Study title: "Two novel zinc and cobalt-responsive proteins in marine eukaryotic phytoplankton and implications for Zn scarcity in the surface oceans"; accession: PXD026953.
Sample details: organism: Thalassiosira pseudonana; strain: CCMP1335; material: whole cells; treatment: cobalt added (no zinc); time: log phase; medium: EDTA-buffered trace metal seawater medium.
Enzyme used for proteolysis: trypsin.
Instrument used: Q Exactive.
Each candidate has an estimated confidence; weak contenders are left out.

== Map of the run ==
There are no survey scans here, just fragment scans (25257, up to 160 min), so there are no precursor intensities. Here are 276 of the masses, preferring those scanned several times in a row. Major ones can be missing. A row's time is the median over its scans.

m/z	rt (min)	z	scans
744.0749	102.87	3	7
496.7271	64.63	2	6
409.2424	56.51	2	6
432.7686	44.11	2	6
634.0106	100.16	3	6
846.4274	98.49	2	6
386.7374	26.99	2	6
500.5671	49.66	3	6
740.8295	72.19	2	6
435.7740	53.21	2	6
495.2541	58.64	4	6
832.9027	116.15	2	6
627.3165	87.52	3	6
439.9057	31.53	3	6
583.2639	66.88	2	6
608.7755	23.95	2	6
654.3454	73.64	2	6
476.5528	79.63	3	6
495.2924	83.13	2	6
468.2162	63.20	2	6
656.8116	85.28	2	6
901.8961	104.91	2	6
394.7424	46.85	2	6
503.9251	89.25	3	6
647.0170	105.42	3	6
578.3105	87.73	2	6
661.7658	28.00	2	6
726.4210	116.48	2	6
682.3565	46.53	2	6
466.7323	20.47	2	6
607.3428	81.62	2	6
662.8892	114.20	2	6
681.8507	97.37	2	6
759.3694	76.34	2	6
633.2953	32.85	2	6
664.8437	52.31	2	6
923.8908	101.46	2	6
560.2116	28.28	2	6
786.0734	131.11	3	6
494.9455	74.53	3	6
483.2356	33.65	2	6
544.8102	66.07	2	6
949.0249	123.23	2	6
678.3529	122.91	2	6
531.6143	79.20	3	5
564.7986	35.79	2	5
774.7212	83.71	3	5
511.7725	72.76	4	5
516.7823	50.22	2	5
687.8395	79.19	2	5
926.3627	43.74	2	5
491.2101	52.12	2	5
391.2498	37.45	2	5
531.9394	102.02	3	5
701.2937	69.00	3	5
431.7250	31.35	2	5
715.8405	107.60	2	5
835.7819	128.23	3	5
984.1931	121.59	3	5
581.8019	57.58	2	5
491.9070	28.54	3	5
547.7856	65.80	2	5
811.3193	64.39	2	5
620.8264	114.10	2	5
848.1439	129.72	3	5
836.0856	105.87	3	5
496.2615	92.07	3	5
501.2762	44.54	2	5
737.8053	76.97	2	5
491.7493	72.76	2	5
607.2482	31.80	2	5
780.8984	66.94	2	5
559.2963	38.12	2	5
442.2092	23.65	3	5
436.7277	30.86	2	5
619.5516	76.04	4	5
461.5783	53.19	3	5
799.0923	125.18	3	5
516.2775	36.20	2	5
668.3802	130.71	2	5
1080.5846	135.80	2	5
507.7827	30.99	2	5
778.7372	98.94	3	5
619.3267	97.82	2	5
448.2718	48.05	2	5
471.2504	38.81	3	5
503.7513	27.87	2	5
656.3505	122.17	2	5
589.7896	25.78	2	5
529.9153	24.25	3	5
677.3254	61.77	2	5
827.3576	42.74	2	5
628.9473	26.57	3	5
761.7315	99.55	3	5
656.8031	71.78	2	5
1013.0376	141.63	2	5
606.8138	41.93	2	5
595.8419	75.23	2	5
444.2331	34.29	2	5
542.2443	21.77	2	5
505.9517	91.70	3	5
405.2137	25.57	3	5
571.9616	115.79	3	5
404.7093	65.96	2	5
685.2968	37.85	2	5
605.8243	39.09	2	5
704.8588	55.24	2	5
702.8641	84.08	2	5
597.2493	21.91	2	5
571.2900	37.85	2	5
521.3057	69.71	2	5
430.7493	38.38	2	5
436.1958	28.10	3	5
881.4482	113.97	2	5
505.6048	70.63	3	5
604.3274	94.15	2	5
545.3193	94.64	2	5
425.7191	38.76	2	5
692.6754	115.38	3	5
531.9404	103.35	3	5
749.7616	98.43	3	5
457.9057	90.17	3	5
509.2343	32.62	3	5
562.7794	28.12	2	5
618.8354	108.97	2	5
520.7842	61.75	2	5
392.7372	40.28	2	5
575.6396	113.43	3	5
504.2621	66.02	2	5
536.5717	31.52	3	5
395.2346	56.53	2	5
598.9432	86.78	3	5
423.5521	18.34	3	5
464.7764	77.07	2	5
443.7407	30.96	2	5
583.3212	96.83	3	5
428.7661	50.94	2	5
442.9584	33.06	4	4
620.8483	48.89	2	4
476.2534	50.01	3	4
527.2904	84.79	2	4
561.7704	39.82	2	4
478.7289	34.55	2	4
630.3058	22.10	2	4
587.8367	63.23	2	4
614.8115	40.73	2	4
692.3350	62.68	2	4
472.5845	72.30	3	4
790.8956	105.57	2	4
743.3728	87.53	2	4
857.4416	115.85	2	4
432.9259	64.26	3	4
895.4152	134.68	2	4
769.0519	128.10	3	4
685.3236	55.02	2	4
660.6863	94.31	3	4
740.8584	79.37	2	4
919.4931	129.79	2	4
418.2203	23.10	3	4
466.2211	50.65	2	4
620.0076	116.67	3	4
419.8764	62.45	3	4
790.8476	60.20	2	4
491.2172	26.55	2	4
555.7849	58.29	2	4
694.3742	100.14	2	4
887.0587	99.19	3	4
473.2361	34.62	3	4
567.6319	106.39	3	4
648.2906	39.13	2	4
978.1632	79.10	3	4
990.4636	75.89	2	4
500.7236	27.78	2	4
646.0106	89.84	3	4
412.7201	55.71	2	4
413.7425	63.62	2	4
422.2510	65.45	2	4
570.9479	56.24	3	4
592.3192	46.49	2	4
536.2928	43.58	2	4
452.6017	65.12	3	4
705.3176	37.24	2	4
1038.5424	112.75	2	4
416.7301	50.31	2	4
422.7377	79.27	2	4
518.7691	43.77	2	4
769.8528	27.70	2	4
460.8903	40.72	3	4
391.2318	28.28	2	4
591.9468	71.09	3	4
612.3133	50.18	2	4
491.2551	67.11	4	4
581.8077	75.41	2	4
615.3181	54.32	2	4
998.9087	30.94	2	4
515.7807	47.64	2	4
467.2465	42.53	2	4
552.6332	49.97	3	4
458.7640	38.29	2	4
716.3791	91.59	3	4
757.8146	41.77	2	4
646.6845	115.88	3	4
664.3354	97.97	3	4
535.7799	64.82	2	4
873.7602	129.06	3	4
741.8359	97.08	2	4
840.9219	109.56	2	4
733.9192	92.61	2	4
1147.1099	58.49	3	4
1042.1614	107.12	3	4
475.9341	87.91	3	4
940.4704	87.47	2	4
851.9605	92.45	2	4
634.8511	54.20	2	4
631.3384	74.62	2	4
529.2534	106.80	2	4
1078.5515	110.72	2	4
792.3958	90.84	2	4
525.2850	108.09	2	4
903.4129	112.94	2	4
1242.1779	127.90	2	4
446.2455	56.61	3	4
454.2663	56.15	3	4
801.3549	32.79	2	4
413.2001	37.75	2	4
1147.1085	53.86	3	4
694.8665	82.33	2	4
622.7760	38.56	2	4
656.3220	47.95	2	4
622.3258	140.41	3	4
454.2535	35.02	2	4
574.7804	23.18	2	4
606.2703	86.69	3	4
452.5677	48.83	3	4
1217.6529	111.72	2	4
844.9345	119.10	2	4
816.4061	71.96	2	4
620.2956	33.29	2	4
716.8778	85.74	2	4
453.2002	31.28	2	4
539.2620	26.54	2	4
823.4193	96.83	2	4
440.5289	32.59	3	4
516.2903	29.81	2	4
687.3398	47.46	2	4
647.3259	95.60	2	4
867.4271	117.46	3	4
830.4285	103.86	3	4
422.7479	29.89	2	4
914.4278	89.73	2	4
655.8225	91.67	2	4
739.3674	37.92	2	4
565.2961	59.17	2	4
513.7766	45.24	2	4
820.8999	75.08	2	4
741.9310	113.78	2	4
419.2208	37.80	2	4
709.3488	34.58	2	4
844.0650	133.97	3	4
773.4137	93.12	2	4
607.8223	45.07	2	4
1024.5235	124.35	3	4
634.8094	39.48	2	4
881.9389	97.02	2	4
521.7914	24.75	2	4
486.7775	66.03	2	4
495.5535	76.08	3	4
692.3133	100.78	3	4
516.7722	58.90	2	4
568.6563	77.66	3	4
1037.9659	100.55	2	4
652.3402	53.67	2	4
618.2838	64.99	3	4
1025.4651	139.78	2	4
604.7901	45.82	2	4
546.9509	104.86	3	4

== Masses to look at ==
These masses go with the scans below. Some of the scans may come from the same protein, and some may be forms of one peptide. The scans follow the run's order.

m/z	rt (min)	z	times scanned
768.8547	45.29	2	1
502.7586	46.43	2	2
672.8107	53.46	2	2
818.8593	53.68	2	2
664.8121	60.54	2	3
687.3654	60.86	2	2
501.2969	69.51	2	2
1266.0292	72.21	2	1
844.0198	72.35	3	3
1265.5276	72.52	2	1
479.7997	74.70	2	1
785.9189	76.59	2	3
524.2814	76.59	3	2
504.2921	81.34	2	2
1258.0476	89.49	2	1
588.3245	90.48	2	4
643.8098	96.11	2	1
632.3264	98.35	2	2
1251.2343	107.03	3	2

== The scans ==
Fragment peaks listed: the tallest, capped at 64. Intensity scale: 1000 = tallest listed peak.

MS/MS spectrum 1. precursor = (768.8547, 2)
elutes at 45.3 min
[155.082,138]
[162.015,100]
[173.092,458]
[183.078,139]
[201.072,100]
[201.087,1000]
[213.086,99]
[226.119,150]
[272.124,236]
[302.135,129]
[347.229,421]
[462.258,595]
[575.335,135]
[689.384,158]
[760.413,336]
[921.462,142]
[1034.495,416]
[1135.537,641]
Candidates, best first: {"EAAETNC(+57.02)ANIDSIK isolated at M+1": 0.99}
Peak labels: 173.092 a2; 183.078 b2-H2O; 201.087 b2; 272.124 b3; 302.135 int(AET); 347.229 y3; 462.258 y4; 575.335 y5; 689.384 y6; 760.413 y7; 1034.495 y9; 1135.537 y10

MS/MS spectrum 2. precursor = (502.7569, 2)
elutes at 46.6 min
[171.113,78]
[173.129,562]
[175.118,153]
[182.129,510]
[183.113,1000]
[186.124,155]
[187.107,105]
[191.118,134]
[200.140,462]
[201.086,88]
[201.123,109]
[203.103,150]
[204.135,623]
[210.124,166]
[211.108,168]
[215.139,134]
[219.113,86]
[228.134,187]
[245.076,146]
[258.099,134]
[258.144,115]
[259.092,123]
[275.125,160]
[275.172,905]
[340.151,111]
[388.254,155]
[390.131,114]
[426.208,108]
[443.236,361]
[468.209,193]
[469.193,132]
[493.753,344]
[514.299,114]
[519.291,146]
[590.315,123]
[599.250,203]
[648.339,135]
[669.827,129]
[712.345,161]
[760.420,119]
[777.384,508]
Candidates, best first: {"QVEEMLAGK": 0.99}
Peak labels: 186.124 y2-H2O; 187.107 y2-NH3; 200.140 a2; 204.135 y2; 210.124 b2-H2O; 211.108 b2-NH3; 228.134 b2; 258.144 y3-NH3; 259.092 int(EE); 275.172 y3; 340.151 b3-NH3; 388.254 y4; 390.131 int(EEM); 468.209 b4-H2O; 469.193 b4-NH3; 493.753 p-H2O²⁺; 519.291 y5; 599.250 b5-H2O; 648.339 y6; 712.345 b6-H2O; 777.384 y7

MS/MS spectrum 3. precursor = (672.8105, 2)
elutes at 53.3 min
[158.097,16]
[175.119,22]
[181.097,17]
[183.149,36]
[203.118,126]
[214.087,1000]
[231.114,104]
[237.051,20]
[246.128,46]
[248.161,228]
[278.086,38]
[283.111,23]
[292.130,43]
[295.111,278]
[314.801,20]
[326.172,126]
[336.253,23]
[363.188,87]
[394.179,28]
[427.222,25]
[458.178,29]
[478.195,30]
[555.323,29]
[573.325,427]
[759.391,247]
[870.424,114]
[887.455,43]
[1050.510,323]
Candidates, best first: {"FM(+15.99)YQGEPIDTK": 0.99}
Peak labels: 231.114 b2-CH4SO; 248.161 y2; 292.130 int(YQ); 295.111 b2; 326.172 int(PID); 363.188 y3; 394.179 b3-CH4SO; 427.222 int(PIDT); 458.178 b3; 478.195 int(YQGE); 573.325 y5; 759.391 y7; 870.424 y8-NH3; 887.455 y8; 1050.510 y9

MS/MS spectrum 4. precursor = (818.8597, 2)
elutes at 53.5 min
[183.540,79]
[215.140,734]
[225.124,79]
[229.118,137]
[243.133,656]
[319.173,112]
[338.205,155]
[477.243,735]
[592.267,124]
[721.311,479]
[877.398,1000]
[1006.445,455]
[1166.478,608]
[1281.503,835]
Candidates, best first: {"ELIDC(+57.02)EGVEDGTGSR": 0.99}
Peak labels: 215.140 a2; 225.124 b2-H2O; 229.118 int(ID); 243.133 b2; 319.173 y3; 338.205 b3-H2O; 477.243 y5; 592.267 y6; 721.311 y7; 877.398 y9; 1006.445 y10; 1166.478 y11; 1281.503 y12

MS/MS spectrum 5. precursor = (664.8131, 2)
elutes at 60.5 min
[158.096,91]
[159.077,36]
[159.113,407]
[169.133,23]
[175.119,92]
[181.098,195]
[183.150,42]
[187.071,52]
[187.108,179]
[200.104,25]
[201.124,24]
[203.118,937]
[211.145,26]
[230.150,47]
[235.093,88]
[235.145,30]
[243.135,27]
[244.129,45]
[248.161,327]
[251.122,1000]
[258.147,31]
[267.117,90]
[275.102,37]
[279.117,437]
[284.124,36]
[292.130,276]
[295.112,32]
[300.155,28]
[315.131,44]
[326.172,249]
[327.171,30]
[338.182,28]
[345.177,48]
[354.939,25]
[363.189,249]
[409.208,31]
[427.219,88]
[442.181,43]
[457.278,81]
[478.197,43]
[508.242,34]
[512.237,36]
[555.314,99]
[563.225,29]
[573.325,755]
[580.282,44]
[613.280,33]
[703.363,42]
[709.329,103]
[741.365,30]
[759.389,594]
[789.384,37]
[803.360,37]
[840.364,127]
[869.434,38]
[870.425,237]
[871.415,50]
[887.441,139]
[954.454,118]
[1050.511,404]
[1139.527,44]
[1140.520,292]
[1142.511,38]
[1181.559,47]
Relative to scan 3, the neutral mass is about 15.99 Da lighter. Recurring here: that scan's y2, y3, y5, y7, y8 and y9. Moved by the same mass: scan 3's b2 to 279.117, b3 to 442.181.
Candidates, best first: {"FMYQGEPIDTK": 0.99}
Peak labels: 159.077 int(GE-CO); 183.150 int(PI-CO); 187.071 int(GE); 211.145 int(PI); 230.150 y2-H2O; 248.161 y2; 251.122 a2; 267.117 int(MY-CO); 279.117 b2; 284.124 int(GEP); 292.130 int(YQ); 295.112 int(MY); 315.131 int(QGE); 326.172 int(PID); 345.177 y3-H2O; 363.189 y3; 427.219 int(PIDT); 442.181 b3; 478.197 int(YQGE); 555.314 y5-H2O; 573.325 y5; 759.389 y7; 869.434 y8-H2O; 870.425 y8-NH3; 887.441 y8; 1050.511 y9; 1181.559 y10

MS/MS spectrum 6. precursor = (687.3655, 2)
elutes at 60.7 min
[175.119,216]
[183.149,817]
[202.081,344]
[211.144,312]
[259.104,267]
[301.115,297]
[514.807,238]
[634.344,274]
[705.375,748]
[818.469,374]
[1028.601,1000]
Candidates, best first: {"SNGSPIIASDLATK": 0.90}
Peak labels: 183.149 int(PI-CO); 202.081 b2; 211.144 int(PI); 259.104 b3; 514.807 y10²⁺; 634.344 y6; 705.375 y7; 818.469 y8; 1028.601 y10

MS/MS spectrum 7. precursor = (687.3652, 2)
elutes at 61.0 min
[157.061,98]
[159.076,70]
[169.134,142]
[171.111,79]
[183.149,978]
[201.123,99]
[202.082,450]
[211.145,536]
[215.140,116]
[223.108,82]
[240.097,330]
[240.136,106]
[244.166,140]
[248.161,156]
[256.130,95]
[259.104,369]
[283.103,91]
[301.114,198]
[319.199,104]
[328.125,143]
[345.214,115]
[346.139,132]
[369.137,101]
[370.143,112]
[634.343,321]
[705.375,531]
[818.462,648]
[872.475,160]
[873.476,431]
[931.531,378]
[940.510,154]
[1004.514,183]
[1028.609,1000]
Same precursor as scan 6 and at about the same time. Shared peaks include that scan's b2, b3, y6, y7, y8 and y10.
Candidates, best first: {"SNGSPIIASDLATK": 0.99}
Peak labels: 159.076 int(AS); 183.149 int(PI-CO); 202.082 b2; 211.145 int(PI); 248.161 y2; 259.104 b3; 319.199 y3; 328.125 b4-H2O; 346.139 b4; 634.343 y6; 705.375 y7; 818.462 y8; 931.531 y9; 1028.609 y10

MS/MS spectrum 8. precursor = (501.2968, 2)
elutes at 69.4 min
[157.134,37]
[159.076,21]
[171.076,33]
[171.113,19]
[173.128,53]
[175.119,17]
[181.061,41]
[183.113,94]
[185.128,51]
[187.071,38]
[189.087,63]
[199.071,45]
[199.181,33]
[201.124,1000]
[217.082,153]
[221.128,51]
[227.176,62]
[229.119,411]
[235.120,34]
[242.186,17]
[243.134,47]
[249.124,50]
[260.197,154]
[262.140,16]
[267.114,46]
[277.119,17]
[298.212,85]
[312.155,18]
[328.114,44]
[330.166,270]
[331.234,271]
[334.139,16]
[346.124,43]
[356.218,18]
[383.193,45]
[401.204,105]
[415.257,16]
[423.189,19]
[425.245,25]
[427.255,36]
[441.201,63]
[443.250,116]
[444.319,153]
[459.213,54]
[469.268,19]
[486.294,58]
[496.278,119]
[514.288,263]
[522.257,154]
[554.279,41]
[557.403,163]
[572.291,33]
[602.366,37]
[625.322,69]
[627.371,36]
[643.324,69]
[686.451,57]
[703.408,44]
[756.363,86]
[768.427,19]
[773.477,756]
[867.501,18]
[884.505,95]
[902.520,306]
Candidates, best first: {"VESELLAIK": 0.99}
Peak labels: 157.134 int(LA-CO); 185.128 int(LA); 189.087 int(ES-CO); 199.071 int(ES-H2O); 199.181 int(LL-CO); 201.124 a2; 217.082 int(ES); 227.176 int(LL); 229.119 b2; 242.186 y2-H2O; 243.134 int(EL); 260.197 y2; 298.212 int(LLA); 312.155 int(SEL-H2O); 328.114 int(ESE-H2O); 330.166 int(SEL); 331.234 y3; 346.124 int(ESE); 356.218 int(ELL); 427.255 int(ELLA); 443.250 y8-NH3²⁺; 444.319 y4; 557.403 y5; 686.451 y6; 773.477 y7; 884.505 y8-H2O; 902.520 y8

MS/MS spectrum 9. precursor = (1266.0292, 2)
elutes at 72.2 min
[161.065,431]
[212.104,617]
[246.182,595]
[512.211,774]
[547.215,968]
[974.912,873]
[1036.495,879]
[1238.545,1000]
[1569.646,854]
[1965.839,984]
Candidates, best first: {"QYGTDPNNADTDSDGLNDFDEVK isolated at M+1": 0.60, "another sequence or form": 0.40}
Peak labels: 212.104 int(PN); 246.182 y2; 512.211 int(PNNAD); 547.215 b5-H2O; 974.912 y18-NH3²⁺; 1036.495 y9; 1238.545 y11; 1569.646 y14; 1965.839 y18

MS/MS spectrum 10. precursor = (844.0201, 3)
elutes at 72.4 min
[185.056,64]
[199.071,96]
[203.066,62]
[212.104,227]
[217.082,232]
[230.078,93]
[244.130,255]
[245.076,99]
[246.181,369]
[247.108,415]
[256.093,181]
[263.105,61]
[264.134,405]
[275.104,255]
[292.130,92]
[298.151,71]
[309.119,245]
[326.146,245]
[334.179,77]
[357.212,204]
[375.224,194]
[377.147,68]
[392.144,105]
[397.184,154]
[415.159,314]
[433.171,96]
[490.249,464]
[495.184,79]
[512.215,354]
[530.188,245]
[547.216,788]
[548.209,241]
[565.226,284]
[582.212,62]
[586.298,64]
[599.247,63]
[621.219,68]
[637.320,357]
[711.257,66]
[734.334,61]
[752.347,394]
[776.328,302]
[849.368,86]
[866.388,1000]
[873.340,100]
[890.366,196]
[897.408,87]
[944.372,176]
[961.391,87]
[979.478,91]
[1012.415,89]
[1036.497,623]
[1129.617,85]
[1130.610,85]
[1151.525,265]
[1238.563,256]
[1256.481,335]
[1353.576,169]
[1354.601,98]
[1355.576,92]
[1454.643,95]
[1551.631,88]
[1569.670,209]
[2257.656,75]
Candidates, best first: {"QYGTDPNNADTDSDGLNDFDEVK": 0.99}
Peak labels: 185.056 int(DS-H2O); 199.071 int(TD-H2O); 203.066 int(DS); 212.104 int(PN); 217.082 int(TD); 230.078 int(ND); 245.076 int(DE); 246.181 y2; 263.105 int(DF); 264.134 a2; 275.104 b2-NH3; 292.130 b2; 326.146 int(PNN); 357.212 y3-H2O; 375.224 y3; 377.147 int(NDF); 392.144 int(FDE); 397.184 int(PNNA); 415.159 int(NNAD); 433.171 b4-NH3; 490.249 y4; 547.216 b5-H2O; 548.209 b5-NH3; 565.226 b5; 637.320 y5; 734.334 y6-H2O; 752.347 y6; 776.328 b7; 849.368 y7-NH3; 866.388 y7; 873.340 b8-NH3; 890.366 b8; 944.372 b9-NH3; 961.391 b9; 979.478 y8; 1036.497 y9; 1151.525 y10; 1238.563 y11; 1353.576 y12; 1454.643 y13; 1551.631 y14-H2O; 1569.670 y14

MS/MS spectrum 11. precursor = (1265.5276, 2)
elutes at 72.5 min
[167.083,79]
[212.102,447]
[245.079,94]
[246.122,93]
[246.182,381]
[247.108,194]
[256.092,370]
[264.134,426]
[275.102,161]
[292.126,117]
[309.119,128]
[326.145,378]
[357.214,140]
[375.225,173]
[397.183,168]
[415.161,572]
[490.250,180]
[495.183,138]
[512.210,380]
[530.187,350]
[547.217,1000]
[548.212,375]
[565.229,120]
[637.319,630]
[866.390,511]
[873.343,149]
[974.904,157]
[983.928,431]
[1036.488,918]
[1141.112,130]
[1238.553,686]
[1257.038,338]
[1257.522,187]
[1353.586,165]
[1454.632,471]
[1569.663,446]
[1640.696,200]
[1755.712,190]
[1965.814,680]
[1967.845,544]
The same neutral mass as scan 10, at another charge and at about the same time. The peaks in common include scan 10's y4, y5, y7, y9, y11, y12, y13 and y14.
Candidates, best first: {"QYGTDPNNADTDSDGLNDFDEVK": 0.99}
Peak labels: 212.102 int(PN); 245.079 int(DE); 246.182 y2; 264.134 a2; 275.102 b2-NH3; 292.126 b2; 326.145 int(PNN); 357.214 y3-H2O; 375.225 y3; 397.183 int(PNNA); 415.161 int(NNAD); 490.250 y4; 512.210 int(PNNAD); 547.217 b5-H2O; 565.229 b5; 637.319 y5; 866.390 y7; 873.343 b8-NH3; 974.904 y18-NH3²⁺; 1036.488 y9; 1238.553 y11; 1353.586 y12; 1454.632 y13; 1569.663 y14; 1640.696 y15; 1965.814 y18

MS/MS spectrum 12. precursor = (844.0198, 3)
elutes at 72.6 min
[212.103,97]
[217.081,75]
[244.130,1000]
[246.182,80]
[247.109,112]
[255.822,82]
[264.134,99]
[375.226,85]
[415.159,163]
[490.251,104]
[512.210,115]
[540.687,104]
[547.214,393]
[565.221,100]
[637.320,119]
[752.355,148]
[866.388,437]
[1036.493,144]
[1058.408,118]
The same precursor as scan 10 and at about the same time. The peaks in common include scan 10's b5, y2, y3, y4, y5, y6, y7 and y9.
Candidates, best first: {"QYGTDPNNADTDSDGLNDFDEVK": 0.90}
Peak labels: 212.103 int(PN); 217.081 int(TD); 246.182 y2; 264.134 a2; 375.226 y3; 415.159 int(NNAD); 490.251 y4; 512.210 int(PNNAD); 547.214 b5-H2O; 565.221 b5; 637.320 y5; 752.355 y6; 866.388 y7; 1036.493 y9; 1058.408 b10-H2O

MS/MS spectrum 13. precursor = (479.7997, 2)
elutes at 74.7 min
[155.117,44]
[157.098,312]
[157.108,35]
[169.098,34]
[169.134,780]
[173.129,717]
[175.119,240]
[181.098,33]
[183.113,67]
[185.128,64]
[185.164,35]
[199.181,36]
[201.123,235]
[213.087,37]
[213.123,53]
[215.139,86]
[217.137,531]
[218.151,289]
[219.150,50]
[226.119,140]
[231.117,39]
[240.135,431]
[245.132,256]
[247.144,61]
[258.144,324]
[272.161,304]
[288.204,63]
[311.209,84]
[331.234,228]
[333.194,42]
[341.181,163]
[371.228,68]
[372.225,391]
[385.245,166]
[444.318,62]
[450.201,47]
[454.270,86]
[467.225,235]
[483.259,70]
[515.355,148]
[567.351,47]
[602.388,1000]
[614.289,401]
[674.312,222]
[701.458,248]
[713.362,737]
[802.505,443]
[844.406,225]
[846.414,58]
Candidates, best first: {"GVTVSALLAK": 0.99}
Peak labels: 157.098 b2; 201.123 y2-NH3; 218.151 y2; 240.135 b3-H2O; 258.144 b3; 272.161 int(SAL); 331.234 y3; 371.228 int(VSAL); 385.245 int(SALL); 444.318 y4; 515.355 y5; 602.388 y6; 701.458 y7; 802.505 y8

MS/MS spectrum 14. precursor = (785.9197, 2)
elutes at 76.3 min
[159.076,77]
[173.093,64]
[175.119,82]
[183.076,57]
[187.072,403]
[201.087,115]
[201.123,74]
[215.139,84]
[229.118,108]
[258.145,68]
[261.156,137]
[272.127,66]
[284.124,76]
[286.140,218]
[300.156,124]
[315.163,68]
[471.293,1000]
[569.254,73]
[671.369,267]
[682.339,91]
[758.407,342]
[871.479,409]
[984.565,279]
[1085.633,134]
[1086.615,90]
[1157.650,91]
Candidates, best first: {"GEVEATIISAEPLNK": 0.99}
Peak labels: 159.076 a2; 173.093 int(AT); 183.076 int(EA-H2O); 187.072 b2; 201.087 int(EA); 201.123 int(IS); 215.139 int(TI); 229.118 int(EV); 258.145 a3; 261.156 y2; 286.140 b3; 300.156 int(VEA); 471.293 y4; 569.254 b6-H2O; 671.369 y6; 682.339 b7-H2O; 758.407 y7; 871.479 y8; 984.565 y9; 1085.633 y10

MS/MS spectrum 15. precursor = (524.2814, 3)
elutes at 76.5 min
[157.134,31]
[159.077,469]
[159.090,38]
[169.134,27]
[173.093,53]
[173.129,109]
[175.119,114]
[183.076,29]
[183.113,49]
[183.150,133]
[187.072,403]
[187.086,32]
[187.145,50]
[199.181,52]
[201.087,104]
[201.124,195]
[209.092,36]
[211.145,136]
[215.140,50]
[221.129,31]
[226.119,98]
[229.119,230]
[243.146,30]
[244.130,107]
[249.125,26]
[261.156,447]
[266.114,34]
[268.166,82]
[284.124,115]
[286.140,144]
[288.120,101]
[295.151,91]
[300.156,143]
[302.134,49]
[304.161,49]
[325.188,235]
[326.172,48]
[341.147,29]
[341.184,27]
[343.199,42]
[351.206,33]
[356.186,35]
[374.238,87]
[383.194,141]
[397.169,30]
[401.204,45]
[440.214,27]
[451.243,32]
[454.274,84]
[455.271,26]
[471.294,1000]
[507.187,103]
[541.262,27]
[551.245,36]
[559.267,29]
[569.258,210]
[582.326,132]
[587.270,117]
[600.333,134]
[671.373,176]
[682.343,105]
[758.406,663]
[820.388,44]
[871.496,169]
Same neutral mass as scan 14, in a different charge state and at about the same time. Shared peaks include that scan's b2, b3, y2, y4, y6, y7 and y8.
Candidates, best first: {"GEVEATIISAEPLNK": 0.99}
Peak labels: 159.077 a2; 173.093 int(AT); 173.129 int(IS-CO); 183.076 int(EA-H2O); 183.113 int(IS-H2O); 183.150 int(PL-CO); 187.072 b2; 187.145 int(TI-CO); 201.087 int(EA); 201.124 int(IS); 211.145 int(PL); 215.140 int(TI); 229.119 int(EV); 243.146 y2-H2O; 244.130 y2-NH3; 261.156 y2; 284.124 int(EAT-H2O); 286.140 b3; 288.120 int(SAE); 300.156 int(VEA); 302.134 int(EAT); 325.188 int(PLN); 374.238 y3; 397.169 b4-H2O; 401.204 int(VEAT); 471.294 y4; 569.258 b6-H2O; 582.326 y5-H2O; 587.270 b6; 600.333 y5; 671.373 y6; 682.343 b7-H2O; 758.406 y7; 871.496 y8

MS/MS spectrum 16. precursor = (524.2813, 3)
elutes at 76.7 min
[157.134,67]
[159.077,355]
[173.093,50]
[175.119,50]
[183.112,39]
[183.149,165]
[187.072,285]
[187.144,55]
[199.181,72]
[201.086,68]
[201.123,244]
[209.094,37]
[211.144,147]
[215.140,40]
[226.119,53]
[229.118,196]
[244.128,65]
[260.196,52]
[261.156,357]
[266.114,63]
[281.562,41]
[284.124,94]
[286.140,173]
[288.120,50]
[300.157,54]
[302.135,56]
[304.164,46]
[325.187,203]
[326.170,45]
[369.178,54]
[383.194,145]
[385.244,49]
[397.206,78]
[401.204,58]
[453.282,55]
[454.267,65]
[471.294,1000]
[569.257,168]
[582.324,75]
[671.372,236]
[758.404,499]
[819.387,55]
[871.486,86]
The same precursor as scan 15 and at about the same time. Recurring here: that scan's b2, b3, y2, y4, y6, y7 and y8.
Candidates, best first: {"GEVEATIISAEPLNK": 0.99}
Peak labels: 159.077 a2; 173.093 int(AT); 183.112 int(IS-H2O); 183.149 int(PL-CO); 187.072 b2; 187.144 int(TI-CO); 201.086 int(EA); 201.123 int(IS); 211.144 int(PL); 215.140 int(TI); 229.118 int(EV); 244.128 y2-NH3; 261.156 y2; 284.124 int(EAT-H2O); 286.140 b3; 288.120 int(SAE); 300.157 int(VEA); 302.135 int(EAT); 325.187 int(PLN); 385.244 int(IISA); 401.204 int(VEAT); 453.282 y4-H2O; 454.267 y4-NH3; 471.294 y4; 569.257 b6-H2O; 582.324 y5-H2O; 671.372 y6; 758.404 y7; 871.486 y8

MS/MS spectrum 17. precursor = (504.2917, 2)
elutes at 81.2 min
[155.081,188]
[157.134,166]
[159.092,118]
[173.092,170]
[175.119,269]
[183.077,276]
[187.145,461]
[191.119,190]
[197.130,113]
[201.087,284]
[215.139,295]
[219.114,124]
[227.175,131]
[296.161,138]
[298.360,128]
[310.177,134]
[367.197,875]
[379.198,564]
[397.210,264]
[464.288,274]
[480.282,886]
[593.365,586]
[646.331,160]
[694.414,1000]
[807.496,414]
Candidates, best first: {"EALTILGYK": 0.99}
Peak labels: 173.092 a2; 183.077 b2-H2O; 187.145 int(LT-CO); 197.130 int(LT-H2O); 201.087 b2; 215.139 int(LT); 227.175 int(IL); 296.161 b3-H2O; 310.177 y2; 367.197 y3; 397.210 b4-H2O; 480.282 y4; 593.365 y5; 694.414 y6; 807.496 y7

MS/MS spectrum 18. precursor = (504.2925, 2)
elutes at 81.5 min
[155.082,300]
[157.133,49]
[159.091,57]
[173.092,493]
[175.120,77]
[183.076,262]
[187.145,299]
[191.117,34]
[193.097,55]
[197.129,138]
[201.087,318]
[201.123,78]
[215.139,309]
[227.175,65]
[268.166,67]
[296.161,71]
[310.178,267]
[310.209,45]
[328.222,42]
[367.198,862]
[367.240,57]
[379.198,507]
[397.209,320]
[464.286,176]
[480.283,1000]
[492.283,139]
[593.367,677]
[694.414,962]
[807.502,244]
The same precursor as scan 17 and at about the same time. The peaks in common include that scan's b2, y2, y3, y4, y5, y6 and y7.
Candidates, best first: {"EALTILGYK": 0.99}
Peak labels: 173.092 a2; 183.076 b2-H2O; 187.145 int(LT-CO); 197.129 int(LT-H2O); 201.087 b2; 215.139 int(LT); 227.175 int(IL); 296.161 b3-H2O; 310.178 y2; 328.222 int(LTI); 367.198 y3; 397.209 b4-H2O; 480.283 y4; 593.367 y5; 694.414 y6; 807.502 y7

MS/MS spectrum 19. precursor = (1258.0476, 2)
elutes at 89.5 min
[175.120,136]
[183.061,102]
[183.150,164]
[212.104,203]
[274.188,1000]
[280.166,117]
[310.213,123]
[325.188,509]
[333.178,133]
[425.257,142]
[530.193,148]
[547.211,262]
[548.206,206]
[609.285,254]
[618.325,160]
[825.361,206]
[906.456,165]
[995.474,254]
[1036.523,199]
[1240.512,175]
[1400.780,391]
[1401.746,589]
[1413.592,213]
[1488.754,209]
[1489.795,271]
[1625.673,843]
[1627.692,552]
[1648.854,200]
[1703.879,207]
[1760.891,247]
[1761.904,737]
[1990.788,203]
Candidates, best first: {"QYGTDPLNPDSDTDGLTDFEEGK isolated at M+1": 0.90}
Peak labels: 325.188 int(PLN); 333.178 y3; 547.211 b5-H2O; 548.206 b5-NH3; 609.285 y5; 825.361 y7; 995.474 y9; 1413.592 y13; 1625.673 y15

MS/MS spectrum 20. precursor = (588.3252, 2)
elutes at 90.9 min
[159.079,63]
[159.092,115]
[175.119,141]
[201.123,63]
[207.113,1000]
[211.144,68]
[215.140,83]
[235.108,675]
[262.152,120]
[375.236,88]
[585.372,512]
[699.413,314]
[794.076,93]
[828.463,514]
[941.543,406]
Candidates, best first: {"SFLENPLISR": 0.99}
Peak labels: 175.119 y1; 201.123 int(IS); 207.113 a2; 211.144 int(PL); 235.108 b2; 262.152 y2; 375.236 y3; 585.372 y5; 699.413 y6; 828.463 y7; 941.543 y8

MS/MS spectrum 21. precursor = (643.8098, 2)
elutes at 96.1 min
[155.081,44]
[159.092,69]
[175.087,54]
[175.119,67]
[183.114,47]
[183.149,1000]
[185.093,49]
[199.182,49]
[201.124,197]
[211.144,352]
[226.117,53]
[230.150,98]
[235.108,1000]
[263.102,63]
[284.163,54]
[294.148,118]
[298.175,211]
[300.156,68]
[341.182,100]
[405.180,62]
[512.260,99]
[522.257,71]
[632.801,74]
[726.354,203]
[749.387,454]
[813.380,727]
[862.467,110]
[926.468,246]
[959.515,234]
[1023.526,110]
Candidates, best first: {"DFPLSGFVEM(+15.99)K isolated at M+1": 0.99}
Peak labels: 183.114 int(LS-H2O); 183.149 int(PL-CO); 201.124 int(LS); 211.144 int(PL); 230.150 y2-CH4SO; 235.108 a2; 263.102 b2; 294.148 y2; 298.175 int(PLS); 405.180 y3-H2O; 512.260 y9²⁺; 522.257 y4; 726.354 y6; 749.387 y7-CH4SO; 813.380 y7; 862.467 y8-CH4SO; 926.468 y8; 959.515 y9-CH4SO; 1023.526 y9

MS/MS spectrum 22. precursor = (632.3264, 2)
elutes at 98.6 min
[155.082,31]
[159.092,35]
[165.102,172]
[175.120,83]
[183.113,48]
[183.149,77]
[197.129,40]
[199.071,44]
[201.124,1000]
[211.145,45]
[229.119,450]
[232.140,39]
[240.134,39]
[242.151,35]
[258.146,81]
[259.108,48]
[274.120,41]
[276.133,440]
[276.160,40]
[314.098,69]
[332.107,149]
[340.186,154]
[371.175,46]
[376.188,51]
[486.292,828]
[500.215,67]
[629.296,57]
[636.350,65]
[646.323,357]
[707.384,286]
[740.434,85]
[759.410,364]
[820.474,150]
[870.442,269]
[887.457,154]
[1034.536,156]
Candidates, best first: {"DLFQLC(+57.02)PLEK isolated at M+1": 0.99}
Peak labels: 183.149 int(PL-CO); 201.124 a2; 211.145 int(PL); 229.119 b2; 242.151 int(QL); 258.146 y2-H2O; 276.133 int(FQ); 276.160 y2; 340.186 int(PLE); 371.175 int(LC(+57.02)P); 376.188 b3; 486.292 y4; 500.215 int(C(+57.02)PLE); 629.296 y5-NH3; 646.323 y5; 759.410 y6; 870.442 y7-NH3; 887.457 y7; 1034.536 y8

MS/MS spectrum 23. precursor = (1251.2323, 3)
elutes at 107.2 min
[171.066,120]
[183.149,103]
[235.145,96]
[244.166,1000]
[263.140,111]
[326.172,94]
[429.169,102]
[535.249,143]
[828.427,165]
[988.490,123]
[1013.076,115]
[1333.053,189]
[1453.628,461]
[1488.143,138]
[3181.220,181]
Candidates, best first: {"VYGTNPLTPDTDM(+15.99)DAYTDYEEIKDFGTNPLDPK": 0.60, "another sequence or form": 0.40}
Peak labels: 235.145 a2; 244.166 y2; 263.140 b2; 326.172 int(PLD); 535.249 b5; 828.427 b8-H2O; 988.490 y9; 1453.628 y25²⁺

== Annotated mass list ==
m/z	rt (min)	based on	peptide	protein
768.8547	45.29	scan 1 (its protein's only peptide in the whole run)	EAAETNC(+57.02)ANIDSIK isolated at M+1	Uncharacterized protein (B8C7M3) (rests on one peptide)
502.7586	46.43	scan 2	QVEEMLAGK	Synthase of ATP synthase (B8C8L2)
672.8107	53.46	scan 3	FM(+15.99)YQGEPIDTK	Uncharacterized protein (B8CE63)
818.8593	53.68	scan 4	ELIDC(+57.02)EGVEDGTGSR	Uncharacterized protein (B8CE63)
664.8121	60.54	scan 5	FMYQGEPIDTK	Uncharacterized protein (B8CE63)
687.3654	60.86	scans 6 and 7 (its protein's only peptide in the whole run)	SNGSPIIASDLATK	Uncharacterized protein (B8CA63) (rests on one peptide)
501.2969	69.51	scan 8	VESELLAIK	Synthase of ATP synthase (B8C8L2)
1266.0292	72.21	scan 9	QYGTDPNNADTDSDGLNDFDEVK isolated at M+1 (uncertain)	Uncharacterized protein (B8CE63), if the peptide is right
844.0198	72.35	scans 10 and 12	QYGTDPNNADTDSDGLNDFDEVK	Uncharacterized protein (B8CE63)
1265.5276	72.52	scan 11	QYGTDPNNADTDSDGLNDFDEVK	Uncharacterized protein (B8CE63)
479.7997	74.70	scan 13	GVTVSALLAK	Dihydrolipoamide acetyltransferase component of pyruvate dehydrogenase complex (B8C488)
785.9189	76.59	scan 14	GEVEATIISAEPLNK	Synthase of ATP synthase (B8C8L2)
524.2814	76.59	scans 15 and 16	GEVEATIISAEPLNK	Synthase of ATP synthase (B8C8L2)
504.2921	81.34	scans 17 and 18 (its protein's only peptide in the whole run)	EALTILGYK	Uncharacterized protein (B8C7M3) (rests on one peptide)
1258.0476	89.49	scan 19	QYGTDPLNPDSDTDGLTDFEEGK isolated at M+1	Uncharacterized protein (B8CE63)
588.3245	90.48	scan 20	SFLENPLISR	Synthase of ATP synthase (B8C8L2)
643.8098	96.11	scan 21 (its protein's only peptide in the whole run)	DFPLSGFVEM(+15.99)K isolated at M+1	nad9 (rests on one peptide)
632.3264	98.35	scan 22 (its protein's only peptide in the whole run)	DLFQLC(+57.02)PLEK isolated at M+1	nad9 (rests on one peptide)
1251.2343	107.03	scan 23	VYGTNPLTPDTDM(+15.99)DAYTDYEEIKDFGTNPLDPK (uncertain)	Uncharacterized protein (B8CE63), if the peptide is right

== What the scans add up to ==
- Scans 1, 17 and 18: 2 peptides of Uncharacterized protein (THAPSDRAFT_263472, B8C7M3, Thalassiosira pseudonana). These scans cover residues 18-26 and 47-60 of its 217 residues.
- Scans 2, 8, 14, 15, 16 and 20: 4 peptides of Synthase of ATP synthase (THAPSDRAFT_29359, B8C8L2, Thalassiosira pseudonana). These scans cover residues 57-65, 76-85, 91-99 and 136-150 of its 209 residues.
- Scans 3, 4, 5, 10, 11, 12 and 19: 4 peptides of Uncharacterized protein (THAPSDRAFT_10661, B8CE63, Thalassiosira pseudonana). These scans cover residues 208-253, 356-370 and 481-491 of its 664 residues. Scans 9 and 23 may belong here too.
- Scans 21 and 22: 2 peptides of NADH dehydrogenase subunit 9 (nad9, Q3S279, Thalassiosira pseudonana). These scans cover residues 12-21 and 146-156 of its 184 residues.